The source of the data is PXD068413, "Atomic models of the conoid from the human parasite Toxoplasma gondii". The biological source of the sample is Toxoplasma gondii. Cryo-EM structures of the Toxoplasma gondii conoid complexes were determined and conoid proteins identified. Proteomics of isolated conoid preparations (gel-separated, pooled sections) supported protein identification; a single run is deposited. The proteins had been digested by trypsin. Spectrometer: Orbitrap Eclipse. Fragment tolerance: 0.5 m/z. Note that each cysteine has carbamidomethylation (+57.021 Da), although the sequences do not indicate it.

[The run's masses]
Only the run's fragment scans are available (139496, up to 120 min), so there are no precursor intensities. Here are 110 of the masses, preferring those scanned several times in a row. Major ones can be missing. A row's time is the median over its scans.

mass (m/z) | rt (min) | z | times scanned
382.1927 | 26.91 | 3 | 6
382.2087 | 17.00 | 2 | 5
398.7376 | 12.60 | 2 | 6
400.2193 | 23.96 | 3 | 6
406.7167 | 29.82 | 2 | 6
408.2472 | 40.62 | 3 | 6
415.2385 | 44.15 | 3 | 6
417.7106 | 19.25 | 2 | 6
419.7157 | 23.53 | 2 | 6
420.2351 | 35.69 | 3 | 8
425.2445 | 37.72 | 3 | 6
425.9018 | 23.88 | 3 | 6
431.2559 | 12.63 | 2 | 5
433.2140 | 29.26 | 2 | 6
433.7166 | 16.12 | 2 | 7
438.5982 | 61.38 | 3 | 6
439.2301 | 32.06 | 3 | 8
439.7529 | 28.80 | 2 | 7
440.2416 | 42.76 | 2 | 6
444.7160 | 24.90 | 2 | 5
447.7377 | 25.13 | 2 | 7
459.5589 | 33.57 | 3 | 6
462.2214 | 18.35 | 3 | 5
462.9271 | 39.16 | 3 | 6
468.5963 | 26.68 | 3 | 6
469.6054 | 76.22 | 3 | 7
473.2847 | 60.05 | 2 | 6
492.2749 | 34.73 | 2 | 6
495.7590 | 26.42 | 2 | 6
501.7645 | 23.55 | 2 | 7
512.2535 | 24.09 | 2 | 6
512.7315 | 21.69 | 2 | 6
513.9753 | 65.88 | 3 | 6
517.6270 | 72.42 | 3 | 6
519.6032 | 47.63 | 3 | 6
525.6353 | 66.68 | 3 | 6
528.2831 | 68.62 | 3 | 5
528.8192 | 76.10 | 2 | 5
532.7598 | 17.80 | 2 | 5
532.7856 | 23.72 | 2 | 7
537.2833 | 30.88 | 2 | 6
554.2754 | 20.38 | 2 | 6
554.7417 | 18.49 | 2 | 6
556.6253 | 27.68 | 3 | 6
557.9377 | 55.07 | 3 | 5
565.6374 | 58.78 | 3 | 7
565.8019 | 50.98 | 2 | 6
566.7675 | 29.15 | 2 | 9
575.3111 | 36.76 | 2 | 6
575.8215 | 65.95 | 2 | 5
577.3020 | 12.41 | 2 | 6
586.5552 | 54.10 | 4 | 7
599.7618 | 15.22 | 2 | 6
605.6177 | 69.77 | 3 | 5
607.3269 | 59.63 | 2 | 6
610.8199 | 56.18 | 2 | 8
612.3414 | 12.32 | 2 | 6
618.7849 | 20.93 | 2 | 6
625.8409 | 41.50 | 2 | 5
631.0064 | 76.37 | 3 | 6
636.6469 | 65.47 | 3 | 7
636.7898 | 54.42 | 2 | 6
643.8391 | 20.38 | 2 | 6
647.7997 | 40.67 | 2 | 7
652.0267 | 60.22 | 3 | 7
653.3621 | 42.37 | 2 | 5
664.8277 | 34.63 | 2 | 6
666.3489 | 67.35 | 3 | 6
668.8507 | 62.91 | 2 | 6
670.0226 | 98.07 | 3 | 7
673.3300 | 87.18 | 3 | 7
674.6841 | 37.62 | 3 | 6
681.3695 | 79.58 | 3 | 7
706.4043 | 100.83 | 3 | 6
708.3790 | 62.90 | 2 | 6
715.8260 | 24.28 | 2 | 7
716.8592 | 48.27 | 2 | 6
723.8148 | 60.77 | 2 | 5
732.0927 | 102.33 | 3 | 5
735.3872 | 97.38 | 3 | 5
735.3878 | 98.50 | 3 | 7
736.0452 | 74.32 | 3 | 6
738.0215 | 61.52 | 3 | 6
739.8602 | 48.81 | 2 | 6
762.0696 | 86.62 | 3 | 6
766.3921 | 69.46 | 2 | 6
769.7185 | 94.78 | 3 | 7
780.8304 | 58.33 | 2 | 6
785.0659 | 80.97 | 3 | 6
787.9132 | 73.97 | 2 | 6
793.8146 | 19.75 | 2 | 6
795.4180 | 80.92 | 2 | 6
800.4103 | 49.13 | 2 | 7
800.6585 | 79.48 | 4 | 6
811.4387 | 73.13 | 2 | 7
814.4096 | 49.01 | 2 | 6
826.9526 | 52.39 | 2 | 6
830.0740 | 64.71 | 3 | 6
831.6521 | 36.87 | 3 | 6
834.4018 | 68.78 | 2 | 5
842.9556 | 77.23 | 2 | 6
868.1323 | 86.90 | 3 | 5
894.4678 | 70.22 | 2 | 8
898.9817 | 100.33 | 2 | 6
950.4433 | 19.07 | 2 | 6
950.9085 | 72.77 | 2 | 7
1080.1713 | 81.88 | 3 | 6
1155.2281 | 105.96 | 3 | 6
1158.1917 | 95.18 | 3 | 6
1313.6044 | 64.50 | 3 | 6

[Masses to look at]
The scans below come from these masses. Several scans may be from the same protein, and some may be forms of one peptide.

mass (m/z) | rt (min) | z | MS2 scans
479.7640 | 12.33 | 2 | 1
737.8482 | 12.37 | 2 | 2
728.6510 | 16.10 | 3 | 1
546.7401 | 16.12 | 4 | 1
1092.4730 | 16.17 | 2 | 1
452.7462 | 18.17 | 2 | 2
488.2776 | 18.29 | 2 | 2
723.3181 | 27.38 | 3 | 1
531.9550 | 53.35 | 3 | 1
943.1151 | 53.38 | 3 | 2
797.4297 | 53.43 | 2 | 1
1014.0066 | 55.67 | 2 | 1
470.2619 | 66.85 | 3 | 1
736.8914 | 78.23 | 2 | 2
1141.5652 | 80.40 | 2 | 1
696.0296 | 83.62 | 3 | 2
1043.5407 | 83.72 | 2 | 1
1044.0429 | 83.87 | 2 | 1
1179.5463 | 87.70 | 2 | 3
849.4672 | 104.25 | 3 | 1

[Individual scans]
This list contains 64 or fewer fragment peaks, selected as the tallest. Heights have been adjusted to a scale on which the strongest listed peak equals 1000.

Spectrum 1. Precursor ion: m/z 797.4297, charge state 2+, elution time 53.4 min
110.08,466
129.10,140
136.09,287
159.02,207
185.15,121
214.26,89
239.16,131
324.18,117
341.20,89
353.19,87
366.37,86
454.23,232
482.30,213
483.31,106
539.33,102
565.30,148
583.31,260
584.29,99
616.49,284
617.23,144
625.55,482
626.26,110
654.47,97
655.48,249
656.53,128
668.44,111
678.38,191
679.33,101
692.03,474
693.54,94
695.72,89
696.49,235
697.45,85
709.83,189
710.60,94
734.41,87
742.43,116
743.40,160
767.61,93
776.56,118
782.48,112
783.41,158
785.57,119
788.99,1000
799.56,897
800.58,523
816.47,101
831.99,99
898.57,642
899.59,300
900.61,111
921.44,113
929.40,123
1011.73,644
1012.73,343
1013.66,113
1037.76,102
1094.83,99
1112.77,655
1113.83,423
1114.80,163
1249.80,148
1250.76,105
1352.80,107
Candidate sequences:
#1 SAWHTLVGSPAAQLR 99%
Source protein: Signal recognition particle receptor subunit beta (TGME49_264440, S8GH99)
Labelled peaks:
immonium H	110.08
a4	454.23
b4	482.30
b5-H2O	565.30
b5	583.31
b5 M+1	584.29
y12^2	625.55
y6	655.48
y6 M+1	656.53
a6	668.44
b6-H2O	678.38
b6-H2O M+1	679.33
b6	696.49
b6 M+1	697.45
y7	742.43
y8-NH3	782.48
y8	799.56
y8 M+1	800.58
y9	898.57
y9 M+1	899.59
y10	1011.73
y10 M+1	1012.73
y11	1112.77
y11 M+1	1113.83
y12	1249.80
y12 M+1	1250.76

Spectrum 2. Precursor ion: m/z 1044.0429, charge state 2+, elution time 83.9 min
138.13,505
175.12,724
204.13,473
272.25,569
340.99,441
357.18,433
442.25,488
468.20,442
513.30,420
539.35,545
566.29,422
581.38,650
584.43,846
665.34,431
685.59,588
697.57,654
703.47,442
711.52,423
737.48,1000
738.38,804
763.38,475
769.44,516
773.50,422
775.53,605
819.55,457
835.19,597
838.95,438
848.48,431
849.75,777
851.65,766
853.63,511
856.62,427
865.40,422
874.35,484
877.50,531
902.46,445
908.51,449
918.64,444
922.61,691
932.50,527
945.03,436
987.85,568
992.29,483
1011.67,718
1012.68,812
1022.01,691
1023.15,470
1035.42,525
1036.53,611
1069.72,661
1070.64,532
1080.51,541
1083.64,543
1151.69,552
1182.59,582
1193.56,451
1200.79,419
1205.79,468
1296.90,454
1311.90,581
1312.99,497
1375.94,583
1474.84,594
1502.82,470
Candidate sequences:
#1 VAAEQLYELFANPSLHQR selected as M+1 80%
Source protein: Signal recognition particle receptor subunit beta (TGME49_264440, S8GH99), if the peptide is right
Labelled peaks:
y1	175.12
y6	737.48
b7	775.53
y7	851.65
y8	922.61
y9	1069.72
y9 M+1	1070.64
y10	1182.59
y11	1311.90
y11 M+1	1312.99
y12	1474.84

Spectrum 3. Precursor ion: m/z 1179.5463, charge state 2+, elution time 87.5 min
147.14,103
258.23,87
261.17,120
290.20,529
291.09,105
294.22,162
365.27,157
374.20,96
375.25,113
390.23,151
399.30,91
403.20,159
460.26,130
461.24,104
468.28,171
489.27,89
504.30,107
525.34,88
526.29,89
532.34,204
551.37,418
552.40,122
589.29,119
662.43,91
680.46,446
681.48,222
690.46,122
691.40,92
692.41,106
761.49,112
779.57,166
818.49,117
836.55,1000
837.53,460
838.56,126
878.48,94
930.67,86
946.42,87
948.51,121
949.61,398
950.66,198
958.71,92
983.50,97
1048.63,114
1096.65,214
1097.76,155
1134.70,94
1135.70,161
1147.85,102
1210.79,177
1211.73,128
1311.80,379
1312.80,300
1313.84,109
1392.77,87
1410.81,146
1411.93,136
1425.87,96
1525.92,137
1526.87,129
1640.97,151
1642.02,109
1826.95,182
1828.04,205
Candidate sequences:
#1 AAM[Oxidation]LEGEDDVTNFIGVEGEAFK 99%
Source protein: Signal recognition particle receptor subunit beta (TGME49_264440, S8GH99)
Labelled peaks:
y1	147.14
b3	290.20
y2	294.22
y3	365.27
a4	375.25
b4	403.20
a5	504.30
b5	532.34
y5	551.37
y5 M+1	552.40
b6	589.29
y6-H2O	662.43
y6	680.46
y6 M+1	681.48
a7	690.46
y7-H2O	761.49
y7	779.57
y8-H2O	818.49
y8	836.55
y8 M+1	837.53
b9	948.51
y9	949.61
y9 M+1	950.66
y10	1096.65
y10 M+1	1097.76
y11	1210.79
y11 M+1	1211.73
y12	1311.80
y12 M+1	1312.80
y13-H2O	1392.77
y13	1410.81
y13 M+1	1411.93
y14	1525.92
y14 M+1	1526.87
y15	1640.97
y15 M+1	1642.02
y17	1826.95
y17 M+1	1828.04

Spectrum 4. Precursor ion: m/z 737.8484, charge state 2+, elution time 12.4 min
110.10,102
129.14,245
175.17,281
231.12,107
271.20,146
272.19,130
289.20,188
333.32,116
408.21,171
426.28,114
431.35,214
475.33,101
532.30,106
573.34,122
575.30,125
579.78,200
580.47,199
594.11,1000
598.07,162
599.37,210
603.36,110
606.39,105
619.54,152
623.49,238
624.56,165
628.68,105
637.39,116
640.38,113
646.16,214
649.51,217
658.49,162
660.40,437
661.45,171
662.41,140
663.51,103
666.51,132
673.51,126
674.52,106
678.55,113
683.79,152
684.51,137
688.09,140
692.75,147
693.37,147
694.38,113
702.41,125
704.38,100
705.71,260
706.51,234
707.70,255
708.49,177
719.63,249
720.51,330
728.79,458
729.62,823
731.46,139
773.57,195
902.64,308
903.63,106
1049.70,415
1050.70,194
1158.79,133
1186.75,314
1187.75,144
Candidate sequences:
#1 AASSPENSAGAAGTQR 99%
Source protein: Signal recognition particle receptor subunit beta (TGME49_264440, S8GH99)
Labelled peaks:
y1	175.17
a4	289.20
y5	532.30
y12^2	579.78
y6	603.36
y13^2	623.49
b7-NH3	640.38
y7	660.40
y7 M+1	661.45
y15^2	702.41
precursor-H2O^2	728.79
y8	731.46
y12	1158.79

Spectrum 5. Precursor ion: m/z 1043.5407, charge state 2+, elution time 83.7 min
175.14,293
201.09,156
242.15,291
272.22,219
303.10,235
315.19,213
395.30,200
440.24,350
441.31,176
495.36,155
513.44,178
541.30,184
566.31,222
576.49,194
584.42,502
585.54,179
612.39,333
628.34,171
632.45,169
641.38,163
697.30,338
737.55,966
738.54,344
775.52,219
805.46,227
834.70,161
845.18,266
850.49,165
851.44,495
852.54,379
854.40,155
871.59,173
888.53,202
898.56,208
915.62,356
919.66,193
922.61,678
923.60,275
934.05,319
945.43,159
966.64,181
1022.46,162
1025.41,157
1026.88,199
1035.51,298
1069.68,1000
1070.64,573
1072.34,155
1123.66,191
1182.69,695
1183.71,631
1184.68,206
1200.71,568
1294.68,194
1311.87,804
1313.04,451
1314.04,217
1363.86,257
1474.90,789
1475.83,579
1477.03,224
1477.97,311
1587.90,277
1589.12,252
Candidate sequences:
#1 VAAEQLYELFANPSLHQR 99%
Source protein: Signal recognition particle receptor subunit beta (TGME49_264440, S8GH99)
Labelled peaks:
y1	175.14
b3	242.15
y2	303.10
y3	440.24
a6	584.42
b6	612.39
y6	737.55
y6 M+1	738.54
b7	775.52
y7	851.44
y8	922.61
y8 M+1	923.60
y9	1069.68
y9 M+1	1070.64
y10	1182.69
y10 M+1	1183.71
y11-NH3	1294.68
y11	1311.87
y11 M+1	1313.04
y12	1474.90
y12 M+1	1475.83
y13	1587.90

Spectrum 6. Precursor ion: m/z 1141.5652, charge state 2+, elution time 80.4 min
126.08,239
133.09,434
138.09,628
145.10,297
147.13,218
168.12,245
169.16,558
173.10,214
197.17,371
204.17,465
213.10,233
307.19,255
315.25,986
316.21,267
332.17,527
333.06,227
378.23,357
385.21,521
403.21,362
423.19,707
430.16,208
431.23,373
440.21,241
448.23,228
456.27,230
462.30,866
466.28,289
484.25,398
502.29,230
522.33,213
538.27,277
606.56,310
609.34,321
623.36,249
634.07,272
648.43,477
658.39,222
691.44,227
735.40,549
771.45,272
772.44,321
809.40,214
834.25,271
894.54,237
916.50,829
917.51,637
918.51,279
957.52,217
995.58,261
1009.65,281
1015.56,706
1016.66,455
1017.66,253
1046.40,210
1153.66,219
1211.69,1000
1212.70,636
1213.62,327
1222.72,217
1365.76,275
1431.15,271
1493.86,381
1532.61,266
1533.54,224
Candidate sequences:
#1 ATETVSSLQENIDM[Oxidation]VSVFPAK 99%
Source protein: Signal recognition particle receptor subunit beta (TGME49_264440, S8GH99)
Labelled peaks:
a2	145.10
y1	147.13
b2	173.10
y3	315.25
b4-H2O	385.21
b4	403.21
y4	462.30
b5-H2O	484.25
b5	502.29
y6	648.43
b7-H2O	658.39
b8-H2O	771.45
y8	894.54
y9	1009.65
b10	1046.40
y12	1365.76
y13	1493.86

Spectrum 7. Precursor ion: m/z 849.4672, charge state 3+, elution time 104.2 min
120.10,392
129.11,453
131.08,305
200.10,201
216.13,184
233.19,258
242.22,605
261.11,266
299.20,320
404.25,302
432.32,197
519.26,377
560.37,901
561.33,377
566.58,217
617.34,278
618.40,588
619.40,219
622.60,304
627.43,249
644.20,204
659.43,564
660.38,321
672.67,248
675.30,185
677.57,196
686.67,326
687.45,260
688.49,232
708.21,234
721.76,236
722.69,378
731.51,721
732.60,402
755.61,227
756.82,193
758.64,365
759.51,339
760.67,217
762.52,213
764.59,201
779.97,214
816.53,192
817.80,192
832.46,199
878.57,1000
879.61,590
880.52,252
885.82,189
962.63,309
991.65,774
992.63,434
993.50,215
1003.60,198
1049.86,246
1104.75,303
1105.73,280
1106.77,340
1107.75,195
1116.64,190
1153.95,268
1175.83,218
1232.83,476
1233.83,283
Candidate sequences:
#1 LQGLSKPYIDQAGALLFLVDAADK 99%
Source protein: Signal recognition particle receptor subunit beta (TGME49_264440, S8GH99)
Labelled peaks:
immonium F	120.10
y1-H2O	129.11
b2	242.22
b3	299.20
y4	404.25
y5	519.26
y12^2	617.34
y6	618.40
y6 M+1	619.40
b11^2	622.60
b6	627.43
b13-H2O^2 or y19-H2O^3	677.57
b13^2	686.67
y7	731.51
y7 M+1	732.60
y8	878.57
y8 M+1	879.61
y9	991.65
y9 M+1	992.63
y10	1104.75
y11	1175.83
y12	1232.83
y12 M+1	1233.83

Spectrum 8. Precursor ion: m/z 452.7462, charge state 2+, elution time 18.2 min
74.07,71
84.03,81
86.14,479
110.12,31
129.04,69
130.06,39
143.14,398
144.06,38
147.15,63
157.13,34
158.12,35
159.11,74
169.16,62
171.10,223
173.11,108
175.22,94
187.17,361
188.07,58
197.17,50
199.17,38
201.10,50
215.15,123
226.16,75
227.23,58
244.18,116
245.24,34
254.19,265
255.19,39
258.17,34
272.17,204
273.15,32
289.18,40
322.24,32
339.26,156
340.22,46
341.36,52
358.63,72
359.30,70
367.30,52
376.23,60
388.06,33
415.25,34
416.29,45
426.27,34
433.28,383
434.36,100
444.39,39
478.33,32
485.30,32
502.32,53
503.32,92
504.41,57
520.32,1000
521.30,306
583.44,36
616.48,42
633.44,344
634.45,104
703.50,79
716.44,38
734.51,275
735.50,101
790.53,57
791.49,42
Candidate sequences:
#1 GLTLSGSGGR 99%
Source protein: Signal recognition particle receptor subunit beta (TGME49_264440, S8GH99)
Labelled peaks:
immonium L/I	86.14
a2	143.14
y1-H2O	157.13
y1-NH3	158.12
b2	171.10
y1	175.22
y2-NH3	215.15
a3	244.18
b3-H2O	254.19
b3 or y3-NH3	272.17
y3	289.18
b4-H2O	367.30
y4	376.23
y5-NH3	416.29
y5	433.28
y5 M+1	434.36
y6-H2O	502.32
y6-NH3	503.32
y6	520.32
y6 M+1	521.30
b7	616.48
y7	633.44
y7 M+1	634.45
y8-H2O	716.44
y8	734.51
y8 M+1	735.50

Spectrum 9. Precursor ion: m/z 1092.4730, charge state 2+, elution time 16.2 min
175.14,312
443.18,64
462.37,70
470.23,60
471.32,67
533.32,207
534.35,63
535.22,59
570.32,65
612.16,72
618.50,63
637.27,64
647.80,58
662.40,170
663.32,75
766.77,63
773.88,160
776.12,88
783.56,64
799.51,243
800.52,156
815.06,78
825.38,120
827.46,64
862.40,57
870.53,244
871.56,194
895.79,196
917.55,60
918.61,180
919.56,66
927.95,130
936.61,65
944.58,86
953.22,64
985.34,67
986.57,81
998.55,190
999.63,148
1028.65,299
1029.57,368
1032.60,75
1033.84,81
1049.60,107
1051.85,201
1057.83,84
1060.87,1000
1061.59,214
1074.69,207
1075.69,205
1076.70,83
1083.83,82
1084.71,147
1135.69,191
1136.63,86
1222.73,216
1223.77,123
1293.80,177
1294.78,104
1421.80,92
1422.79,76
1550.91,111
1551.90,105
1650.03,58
Candidate sequences:
#1 SQDGM[Oxidation]VEQASHQAHEATADR 99%
Source protein: Signal recognition particle receptor subunit beta (TGME49_264440, S8GH99)
Labelled peaks:
y1	175.14
y4	462.37
y5	533.32
y5 M+1	534.35
y11^2	612.16
y6	662.40
y6 M+1	663.32
y14^2	776.12
y7	799.51
y7 M+1	800.52
y15^2	825.38
y8	870.53
y17-H2O^2	918.61
b9-H2O	944.58
y18^2	985.34
y9	998.55
y9 M+1	999.63
b10-NH3	1032.60
b10	1049.60
precursor-H2O^2	1083.83
y10	1135.69
y10 M+1	1136.63
y11	1222.73
y11 M+1	1223.77
y12	1293.80
y12 M+1	1294.78
y13	1421.80
y13 M+1	1422.79
y14	1550.91
y14 M+1	1551.90
y15	1650.03

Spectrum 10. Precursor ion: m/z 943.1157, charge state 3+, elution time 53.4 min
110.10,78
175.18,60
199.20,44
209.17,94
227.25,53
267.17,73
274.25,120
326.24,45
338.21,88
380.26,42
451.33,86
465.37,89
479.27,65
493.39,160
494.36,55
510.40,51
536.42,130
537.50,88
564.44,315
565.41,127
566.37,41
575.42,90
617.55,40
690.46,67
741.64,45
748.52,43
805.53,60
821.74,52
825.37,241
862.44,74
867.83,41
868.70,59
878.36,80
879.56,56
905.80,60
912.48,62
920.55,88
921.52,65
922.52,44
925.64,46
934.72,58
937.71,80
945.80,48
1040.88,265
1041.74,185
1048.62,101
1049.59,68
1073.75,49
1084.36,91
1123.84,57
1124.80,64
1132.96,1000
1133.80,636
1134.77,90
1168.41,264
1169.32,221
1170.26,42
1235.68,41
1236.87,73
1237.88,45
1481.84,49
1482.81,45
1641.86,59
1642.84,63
Candidate sequences:
#1 ILEHAPSPVEICSCSVKDDDTAEVR 99%
Source protein: Signal recognition particle receptor subunit beta (TGME49_264440, S8GH99)
Labelled peaks:
immonium H	110.10
y1	175.18
a2	199.20
b2-H2O	209.17
b2	227.25
y2	274.25
a4	465.37
b4	493.39
b4 M+1	494.36
a5	536.42
b5	564.44
b5 M+1	565.41
y5	575.42
y6	690.46
y13^2	741.64
b7	748.52
y7	805.53
y14^2	821.74
y23^3	867.83
y8	920.55
y8 M+1	921.52
y18^2	1040.88
y9	1048.62
y9 M+1	1049.59
b10	1073.75
y19^2	1084.36
y20^2	1132.96
y21^2	1168.41
y22^2	1236.87
y13	1481.84
y13 M+1	1482.81
y14	1641.86
y14 M+1	1642.84

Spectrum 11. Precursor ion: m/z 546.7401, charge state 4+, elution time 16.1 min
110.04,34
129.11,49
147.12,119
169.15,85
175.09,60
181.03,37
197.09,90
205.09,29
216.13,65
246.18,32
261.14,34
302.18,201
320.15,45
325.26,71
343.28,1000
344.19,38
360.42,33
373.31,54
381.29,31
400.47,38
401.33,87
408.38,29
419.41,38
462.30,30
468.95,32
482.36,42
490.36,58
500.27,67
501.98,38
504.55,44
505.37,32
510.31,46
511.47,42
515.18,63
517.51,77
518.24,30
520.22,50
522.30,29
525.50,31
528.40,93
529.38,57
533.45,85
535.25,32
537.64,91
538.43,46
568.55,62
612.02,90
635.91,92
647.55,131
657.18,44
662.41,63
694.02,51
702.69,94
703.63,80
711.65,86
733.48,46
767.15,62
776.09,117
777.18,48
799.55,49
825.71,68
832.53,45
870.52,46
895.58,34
Same neutral mass as scan 9, at another charge and at about the same time. The peaks in common include scan 9's y1, y4, y5, y6, y7, y8, y11^2 and y14^2.
Candidate sequences:
#1 SQDGM[Oxidation]VEQASHQAHEATADR 99%
Source protein: Signal recognition particle receptor subunit beta (TGME49_264440, S8GH99)
Labelled peaks:
immonium H	110.04
y1	175.09
b2	216.13
y3-H2O	343.28
y4	462.30
y5	533.45
b5	535.25
y10^2	568.55
y11^2	612.02
y12^2	647.55
y6	662.41
y13^2	711.65
y14^2	776.09
y7	799.55
y8	870.52

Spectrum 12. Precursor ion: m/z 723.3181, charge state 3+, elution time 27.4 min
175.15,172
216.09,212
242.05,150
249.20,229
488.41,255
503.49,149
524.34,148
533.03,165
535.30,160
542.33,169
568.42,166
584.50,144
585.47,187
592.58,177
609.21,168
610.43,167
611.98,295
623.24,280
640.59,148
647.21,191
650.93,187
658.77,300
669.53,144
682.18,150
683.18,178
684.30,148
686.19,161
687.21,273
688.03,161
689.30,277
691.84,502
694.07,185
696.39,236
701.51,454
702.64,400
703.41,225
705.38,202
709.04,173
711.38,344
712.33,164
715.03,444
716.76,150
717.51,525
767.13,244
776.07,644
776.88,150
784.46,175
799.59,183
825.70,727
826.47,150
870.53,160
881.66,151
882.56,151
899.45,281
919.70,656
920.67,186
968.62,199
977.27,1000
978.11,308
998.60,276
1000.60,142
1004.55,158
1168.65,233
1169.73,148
Compared with scan 11, this peptide measures about 16.00 Da lighter. The peaks in common include scan 11's b2, y1, y8, y10^2, y11^2, y12^2, y13^2 and y14^2.
Candidate sequences:
#1 SQDGMVEQASHQAHEATADR 99%
Source protein: Signal recognition particle receptor subunit beta (TGME49_264440, S8GH99)
Labelled peaks:
y1	175.15
b2	216.09
y10^2	568.42
y11^2	611.98
y12^2	647.21
y13^2	711.38
precursor-H2O^3	717.51
y14^2	776.07
y15^2	825.70
y8	870.53
y17^2	919.70
y18^2	977.27
y9	998.60

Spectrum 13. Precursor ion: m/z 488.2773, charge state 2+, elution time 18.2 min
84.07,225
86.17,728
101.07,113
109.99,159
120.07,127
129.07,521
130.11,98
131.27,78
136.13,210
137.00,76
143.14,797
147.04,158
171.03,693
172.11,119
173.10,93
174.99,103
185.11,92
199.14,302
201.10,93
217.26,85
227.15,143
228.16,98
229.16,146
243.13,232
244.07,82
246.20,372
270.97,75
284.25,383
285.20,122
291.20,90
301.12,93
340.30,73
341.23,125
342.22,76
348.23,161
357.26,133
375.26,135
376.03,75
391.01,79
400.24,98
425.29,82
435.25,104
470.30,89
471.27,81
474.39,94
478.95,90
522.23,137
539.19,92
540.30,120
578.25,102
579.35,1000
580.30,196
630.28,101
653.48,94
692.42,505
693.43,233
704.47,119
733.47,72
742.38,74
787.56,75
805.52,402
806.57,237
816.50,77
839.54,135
Candidate sequences:
#1 AVLLGSSGSGK 99%
Source protein: Signal recognition particle receptor subunit beta (TGME49_264440, S8GH99)
Labelled peaks:
immonium L/I	86.17
y1-H2O	129.07
a2	143.14
y1	147.04
b2	171.03
b3	284.25
y3	291.20
y4	348.23
y5	435.25
y6	522.23
y7	579.35
y7 M+1	580.30
y8	692.42
y8 M+1	693.43
y9-H2O	787.56
y9	805.52
y9 M+1	806.57

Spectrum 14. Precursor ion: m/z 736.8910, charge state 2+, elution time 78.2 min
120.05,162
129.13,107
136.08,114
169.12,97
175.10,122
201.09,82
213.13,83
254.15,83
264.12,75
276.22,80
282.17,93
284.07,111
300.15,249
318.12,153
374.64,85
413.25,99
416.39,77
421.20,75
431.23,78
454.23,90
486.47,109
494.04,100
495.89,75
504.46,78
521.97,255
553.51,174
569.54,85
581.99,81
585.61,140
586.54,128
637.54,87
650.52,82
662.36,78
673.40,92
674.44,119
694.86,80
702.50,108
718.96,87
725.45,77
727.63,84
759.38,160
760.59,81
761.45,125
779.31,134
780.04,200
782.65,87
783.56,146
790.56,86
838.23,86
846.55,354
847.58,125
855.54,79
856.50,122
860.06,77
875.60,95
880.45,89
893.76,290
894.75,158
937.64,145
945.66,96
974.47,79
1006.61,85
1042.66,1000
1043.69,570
Candidate sequences:
#1 ETSLPVSPLSWTR 99%
Source protein: Signal recognition particle receptor subunit beta (TGME49_264440, S8GH99)
Labelled peaks:
y1	175.10
b2-H2O	213.13
y2	276.22
b3-H2O	300.15
b3	318.12
b4-H2O	413.25
b4	431.23
y9^2	521.97
y5	662.36
y6	759.38
y7	846.55
y7 M+1	847.58
y9	1042.66
y9 M+1	1043.69

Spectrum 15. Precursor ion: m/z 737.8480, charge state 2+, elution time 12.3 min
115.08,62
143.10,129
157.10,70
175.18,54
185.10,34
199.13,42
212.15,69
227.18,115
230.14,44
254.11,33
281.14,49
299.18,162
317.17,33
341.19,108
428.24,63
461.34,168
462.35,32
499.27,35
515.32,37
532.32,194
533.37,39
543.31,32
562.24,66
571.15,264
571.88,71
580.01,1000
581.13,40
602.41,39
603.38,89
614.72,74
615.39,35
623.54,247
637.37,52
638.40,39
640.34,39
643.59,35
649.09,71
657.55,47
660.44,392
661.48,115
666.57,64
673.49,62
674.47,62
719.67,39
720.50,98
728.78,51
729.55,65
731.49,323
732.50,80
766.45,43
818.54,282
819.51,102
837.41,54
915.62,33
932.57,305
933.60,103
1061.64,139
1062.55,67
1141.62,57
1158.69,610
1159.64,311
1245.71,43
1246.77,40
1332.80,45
The same precursor as scan 4 and at about the same time. The peaks in common include scan 4's y1, y5, y6, y7, y8, y12, y12^2 and y13^2.
Candidate sequences:
#1 AASSPENSAGAAGTQR 99%
Source protein: Signal recognition particle receptor subunit beta (TGME49_264440, S8GH99)
Labelled peaks:
b2	143.10
y1	175.18
b3-H2O	212.15
b3	230.14
b4-H2O	299.18
b4	317.17
y4	461.34
y4 M+1	462.35
y5	532.32
y5 M+1	533.37
b6	543.31
y12-H2O^2	571.15
y12^2	580.01
y6	603.38
y13^2	623.54
b7-NH3	640.34
y7	660.44
y7 M+1	661.48
y8	731.49
y8 M+1	732.50
y9	818.54
y9 M+1	819.51
y10	932.57
y10 M+1	933.60
y11	1061.64
y11 M+1	1062.55
y12-NH3	1141.62
y12	1158.69
y12 M+1	1159.64
y13	1245.71
y13 M+1	1246.77
y14	1332.80

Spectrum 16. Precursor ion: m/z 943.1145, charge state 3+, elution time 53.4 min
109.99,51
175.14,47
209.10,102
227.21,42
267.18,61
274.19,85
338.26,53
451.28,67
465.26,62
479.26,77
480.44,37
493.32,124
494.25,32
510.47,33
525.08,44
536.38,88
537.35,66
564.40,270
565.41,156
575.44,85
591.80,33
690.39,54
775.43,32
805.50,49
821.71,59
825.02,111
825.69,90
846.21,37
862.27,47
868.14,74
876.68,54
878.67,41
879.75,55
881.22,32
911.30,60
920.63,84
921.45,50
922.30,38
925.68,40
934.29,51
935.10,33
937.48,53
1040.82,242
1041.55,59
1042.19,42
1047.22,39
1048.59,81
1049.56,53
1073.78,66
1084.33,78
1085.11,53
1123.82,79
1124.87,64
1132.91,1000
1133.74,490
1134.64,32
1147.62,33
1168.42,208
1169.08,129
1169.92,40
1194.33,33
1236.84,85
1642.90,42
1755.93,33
Same precursor as scan 10 and at about the same time. The peaks in common include scan 10's y8, y9, y14^2, y18^2, y19^2, y20^2, y21^2 and y22^2.
Candidate sequences:
#1 ILEHAPSPVEICSCSVKDDDTAEVR 99%
Source protein: Signal recognition particle receptor subunit beta (TGME49_264440, S8GH99)
Labelled peaks:
y1	175.14
b2-H2O	209.10
b2	227.21
y2	274.19
b3-H2O	338.26
b4	493.32
b4 M+1	494.25
y9^2	525.08
a5	536.38
b5	564.40
y5	575.44
y6	690.39
y7	805.50
y14^2	821.71
y22^3	825.02
y8	920.63
y8 M+1	921.45
y18^2	1040.82
y9	1048.59
y9 M+1	1049.56
b10	1073.78
y19^2	1084.33
y20^2	1132.91
y10	1147.62
y21^2	1168.42
y22^2	1236.84

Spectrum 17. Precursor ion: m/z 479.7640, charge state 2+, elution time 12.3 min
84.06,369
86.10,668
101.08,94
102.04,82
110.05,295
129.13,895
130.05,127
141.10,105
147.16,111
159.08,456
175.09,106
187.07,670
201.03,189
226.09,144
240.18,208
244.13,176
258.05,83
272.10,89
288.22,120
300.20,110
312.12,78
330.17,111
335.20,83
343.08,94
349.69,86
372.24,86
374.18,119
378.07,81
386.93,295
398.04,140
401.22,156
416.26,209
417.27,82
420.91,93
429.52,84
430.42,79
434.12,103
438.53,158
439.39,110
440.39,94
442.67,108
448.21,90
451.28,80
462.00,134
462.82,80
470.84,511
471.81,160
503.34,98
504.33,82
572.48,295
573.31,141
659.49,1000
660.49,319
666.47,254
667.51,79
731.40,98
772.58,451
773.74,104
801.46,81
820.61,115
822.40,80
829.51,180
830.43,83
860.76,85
Candidate sequences:
#1 GELSAEKPK 99%
Source protein: EF-1 guanine nucleotide exchange domain-containing protein (TGME49_226410, S8EUM4)
Labelled peaks:
immonium L/I	86.10
y1-H2O	129.13
y1	147.16
a2	159.08
b2	187.07
y2	244.13
a3	272.10
b3	300.20
y3	372.24
y8^2	451.28
precursor-H2O^2	470.84
y5	572.48
y5 M+1	573.31
y6	659.49
y6 M+1	660.49
y7	772.58
y7 M+1	773.74

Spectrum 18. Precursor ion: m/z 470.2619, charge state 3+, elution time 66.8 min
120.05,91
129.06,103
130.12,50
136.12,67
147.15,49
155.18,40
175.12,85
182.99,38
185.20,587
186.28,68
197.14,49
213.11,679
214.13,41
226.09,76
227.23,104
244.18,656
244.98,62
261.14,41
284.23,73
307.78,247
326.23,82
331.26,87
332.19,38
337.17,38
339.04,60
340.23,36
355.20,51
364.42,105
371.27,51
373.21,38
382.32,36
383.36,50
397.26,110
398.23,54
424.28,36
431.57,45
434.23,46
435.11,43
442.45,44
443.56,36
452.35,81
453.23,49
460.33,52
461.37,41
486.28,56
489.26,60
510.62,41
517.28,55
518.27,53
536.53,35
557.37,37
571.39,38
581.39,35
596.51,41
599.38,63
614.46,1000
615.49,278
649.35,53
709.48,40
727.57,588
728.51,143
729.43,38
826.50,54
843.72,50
Candidate sequences: no reliable match

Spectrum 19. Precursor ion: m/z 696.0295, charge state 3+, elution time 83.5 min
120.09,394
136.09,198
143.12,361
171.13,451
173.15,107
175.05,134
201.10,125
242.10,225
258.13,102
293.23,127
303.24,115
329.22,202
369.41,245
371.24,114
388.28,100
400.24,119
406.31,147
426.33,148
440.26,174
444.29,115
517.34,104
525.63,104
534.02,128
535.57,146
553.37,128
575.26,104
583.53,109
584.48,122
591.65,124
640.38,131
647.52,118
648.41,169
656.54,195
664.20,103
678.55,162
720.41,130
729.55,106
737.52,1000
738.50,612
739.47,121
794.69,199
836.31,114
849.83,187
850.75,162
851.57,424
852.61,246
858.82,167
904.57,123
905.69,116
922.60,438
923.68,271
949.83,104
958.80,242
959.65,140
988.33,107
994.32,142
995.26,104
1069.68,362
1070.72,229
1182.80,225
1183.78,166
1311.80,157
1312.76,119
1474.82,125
The same neutral mass as scan 5, in a different charge state and at about the same time. The peaks in common include that scan's y3, y6, y7, y8, y9, y10, y11 and y12.
Candidate sequences:
#1 VAAEQLYELFANPSLHQR 99%
Source protein: Signal recognition particle receptor subunit beta (TGME49_264440, S8GH99)
Labelled peaks:
immonium F	120.09
immonium Y	136.09
a2	143.12
b2	171.13
b3	242.10
y2	303.24
y6^2	369.41
b4	371.24
y7^2	426.33
y3	440.26
y9^2	535.57
y4	553.37
a6	584.48
y5	640.38
y11-H2O^2	647.52
y11^2	656.54
y6	737.52
y6 M+1	738.50
y13^2	794.69
y7	851.57
y7 M+1	852.61
y14^2	858.82
b8	904.57
y8	922.60
y8 M+1	923.68
y16^2	958.80
y17^2	994.32
y9	1069.68
y9 M+1	1070.72
y10	1182.80
y10 M+1	1183.78
y11	1311.80
y11 M+1	1312.76
y12	1474.82

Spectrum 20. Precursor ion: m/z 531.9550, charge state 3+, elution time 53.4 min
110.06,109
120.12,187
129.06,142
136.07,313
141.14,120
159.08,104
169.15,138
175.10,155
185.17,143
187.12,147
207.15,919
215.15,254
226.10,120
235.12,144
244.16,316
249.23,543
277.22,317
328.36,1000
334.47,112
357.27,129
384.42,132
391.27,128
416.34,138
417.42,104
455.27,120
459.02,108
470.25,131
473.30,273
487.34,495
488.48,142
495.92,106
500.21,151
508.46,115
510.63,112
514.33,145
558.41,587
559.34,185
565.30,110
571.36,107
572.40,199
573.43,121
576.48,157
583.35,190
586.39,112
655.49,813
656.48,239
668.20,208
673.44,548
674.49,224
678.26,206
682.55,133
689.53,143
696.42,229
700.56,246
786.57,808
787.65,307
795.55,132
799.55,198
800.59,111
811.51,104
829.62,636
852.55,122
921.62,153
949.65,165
The same neutral mass as scan 1, at another charge and at about the same time. Shared peaks include scan 1's b5, b6, y6 and y8.
Candidate sequences:
#1 SAWHTLVGSPAAQLR 99%
Source protein: Signal recognition particle receptor subunit beta (TGME49_264440, S8GH99)
Labelled peaks:
immonium H	110.06
b2-H2O	141.14
y1	175.10
y4^2	244.16
y6^2	328.36
y3	416.34
b9^2 or y4-NH3	470.25
y4	487.34
y4 M+1	488.48
y5	558.41
y5 M+1	559.34
b5-H2O	565.30
b5	583.35
y6	655.49
y6 M+1	656.48
b6	696.42
b7	795.55
y8	799.55
y8 M+1	800.59
b8	852.55

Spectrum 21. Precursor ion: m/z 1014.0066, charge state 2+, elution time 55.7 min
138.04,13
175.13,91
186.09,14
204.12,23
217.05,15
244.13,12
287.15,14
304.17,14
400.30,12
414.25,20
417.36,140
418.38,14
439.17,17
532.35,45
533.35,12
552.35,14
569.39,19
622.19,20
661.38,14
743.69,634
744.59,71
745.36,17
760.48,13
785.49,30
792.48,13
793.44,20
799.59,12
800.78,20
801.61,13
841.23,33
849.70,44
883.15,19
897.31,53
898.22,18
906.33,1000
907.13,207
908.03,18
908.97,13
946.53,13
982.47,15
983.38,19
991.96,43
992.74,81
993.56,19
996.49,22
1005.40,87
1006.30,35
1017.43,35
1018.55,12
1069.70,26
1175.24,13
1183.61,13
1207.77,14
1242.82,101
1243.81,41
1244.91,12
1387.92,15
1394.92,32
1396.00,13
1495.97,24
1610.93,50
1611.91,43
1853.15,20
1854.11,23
Candidate sequences:
#1 TDLPDSRPQASVVEDIER 99%
Source protein: Signal recognition particle receptor subunit beta (TGME49_264440, S8GH99)
Labelled peaks:
y1	175.13
y3	417.36
y3 M+1	418.38
y4	532.35
y4 M+1	533.35
y11^2	622.19
y13^2	743.69
b7	785.49
y15^2	849.70
y16-H2O^2	897.31
y16^2	906.33
b9-H2O	992.74
precursor-H2O^2	1005.40
y9	1017.43
y9 M+1	1018.55
y11	1242.82
y11 M+1	1243.81
b14	1495.97
b15	1610.93
b15 M+1	1611.91

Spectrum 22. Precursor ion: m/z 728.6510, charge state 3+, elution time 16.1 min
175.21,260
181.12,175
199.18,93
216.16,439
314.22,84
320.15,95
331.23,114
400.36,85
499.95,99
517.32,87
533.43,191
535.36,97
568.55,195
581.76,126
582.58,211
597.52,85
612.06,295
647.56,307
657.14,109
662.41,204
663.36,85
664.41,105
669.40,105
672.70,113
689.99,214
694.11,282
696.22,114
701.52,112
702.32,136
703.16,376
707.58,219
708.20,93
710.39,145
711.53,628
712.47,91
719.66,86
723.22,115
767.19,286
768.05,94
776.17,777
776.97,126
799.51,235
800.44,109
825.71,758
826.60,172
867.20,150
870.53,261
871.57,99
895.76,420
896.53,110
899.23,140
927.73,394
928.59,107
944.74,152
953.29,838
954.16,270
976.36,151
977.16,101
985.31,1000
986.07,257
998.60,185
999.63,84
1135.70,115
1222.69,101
The same neutral mass as scan 11, in a different charge state and at about the same time. Recurring here: scan 11's y6, y7, y8, y10^2, y11^2, y12^2, y13^2 and y14^2.
Candidate sequences:
#1 SQDGM[Oxidation]VEQASHQAHEATADR 99%
Source protein: Signal recognition particle receptor subunit beta (TGME49_264440, S8GH99)
Labelled peaks:
y1	175.21
b2-NH3	199.18
b2	216.16
b3-NH3	314.22
b3	331.23
y7^2	400.36
y9^2	499.95
b5-H2O	517.32
y5	533.43
b5	535.36
y10^2	568.55
y11^2	612.06
y12^2	647.56
y6	662.41
y6 M+1	663.36
y13^2	711.53
y14^2	776.17
y7	799.51
y7 M+1	800.44
y15^2	825.71
y8	870.53
y8 M+1	871.57
y16^2	899.23
y17^2	927.73
y18^2	985.31
y9	998.60
y9 M+1	999.63
y10	1135.70
y11	1222.69

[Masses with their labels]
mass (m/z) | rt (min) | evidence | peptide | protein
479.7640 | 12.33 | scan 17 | GELSAEKPK | EF-1 guanine nucleotide exchange domain-containing protein (S8EUM4)
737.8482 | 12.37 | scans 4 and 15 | AASSPENSAGAAGTQR | Signal recognition particle receptor subunit beta (S8GH99)
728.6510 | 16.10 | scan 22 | SQDGM[Oxidation]VEQASHQAHEATADR | Signal recognition particle receptor subunit beta (S8GH99)
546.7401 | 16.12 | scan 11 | SQDGM[Oxidation]VEQASHQAHEATADR | Signal recognition particle receptor subunit beta (S8GH99)
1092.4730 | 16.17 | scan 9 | SQDGM[Oxidation]VEQASHQAHEATADR | Signal recognition particle receptor subunit beta (S8GH99)
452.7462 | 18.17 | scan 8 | GLTLSGSGGR | Signal recognition particle receptor subunit beta (S8GH99)
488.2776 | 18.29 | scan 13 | AVLLGSSGSGK | Signal recognition particle receptor subunit beta (S8GH99)
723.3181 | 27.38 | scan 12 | SQDGMVEQASHQAHEATADR | Signal recognition particle receptor subunit beta (S8GH99)
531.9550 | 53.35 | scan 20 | SAWHTLVGSPAAQLR | Signal recognition particle receptor subunit beta (S8GH99)
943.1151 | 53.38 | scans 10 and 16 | ILEHAPSPVEICSCSVKDDDTAEVR | Signal recognition particle receptor subunit beta (S8GH99)
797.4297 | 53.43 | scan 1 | SAWHTLVGSPAAQLR | Signal recognition particle receptor subunit beta (S8GH99)
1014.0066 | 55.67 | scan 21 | TDLPDSRPQASVVEDIER | Signal recognition particle receptor subunit beta (S8GH99)
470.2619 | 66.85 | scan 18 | unassigned | -
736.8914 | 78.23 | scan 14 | ETSLPVSPLSWTR | Signal recognition particle receptor subunit beta (S8GH99)
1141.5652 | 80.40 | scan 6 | ATETVSSLQENIDM[Oxidation]VSVFPAK | Signal recognition particle receptor subunit beta (S8GH99)
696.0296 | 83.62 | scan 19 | VAAEQLYELFANPSLHQR | Signal recognition particle receptor subunit beta (S8GH99)
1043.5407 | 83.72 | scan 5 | VAAEQLYELFANPSLHQR | Signal recognition particle receptor subunit beta (S8GH99)
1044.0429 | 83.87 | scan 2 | VAAEQLYELFANPSLHQR selected as M+1 (uncertain) | Signal recognition particle receptor subunit beta (S8GH99), if the peptide is right
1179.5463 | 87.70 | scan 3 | AAM[Oxidation]LEGEDDVTNFIGVEGEAFK | Signal recognition particle receptor subunit beta (S8GH99)
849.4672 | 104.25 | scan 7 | LQGLSKPYIDQAGALLFLVDAADK | Signal recognition particle receptor subunit beta (S8GH99)

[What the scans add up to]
- Scans 1, 3, 4, 5, 6, 7, 8, 9, 10, 11, 12, 13, 14, 15, 16, 19, 20, 21 and 22: 12 peptides of Signal recognition particle receptor subunit beta (TGME49_264440, S8GH99). These scans cover residues 2-17, 47-74, 112-121, 130-140, 152-192, 208-231, 236-253, 264-281 and 291-337 of its 347 residues. Scan 2 may belong here too.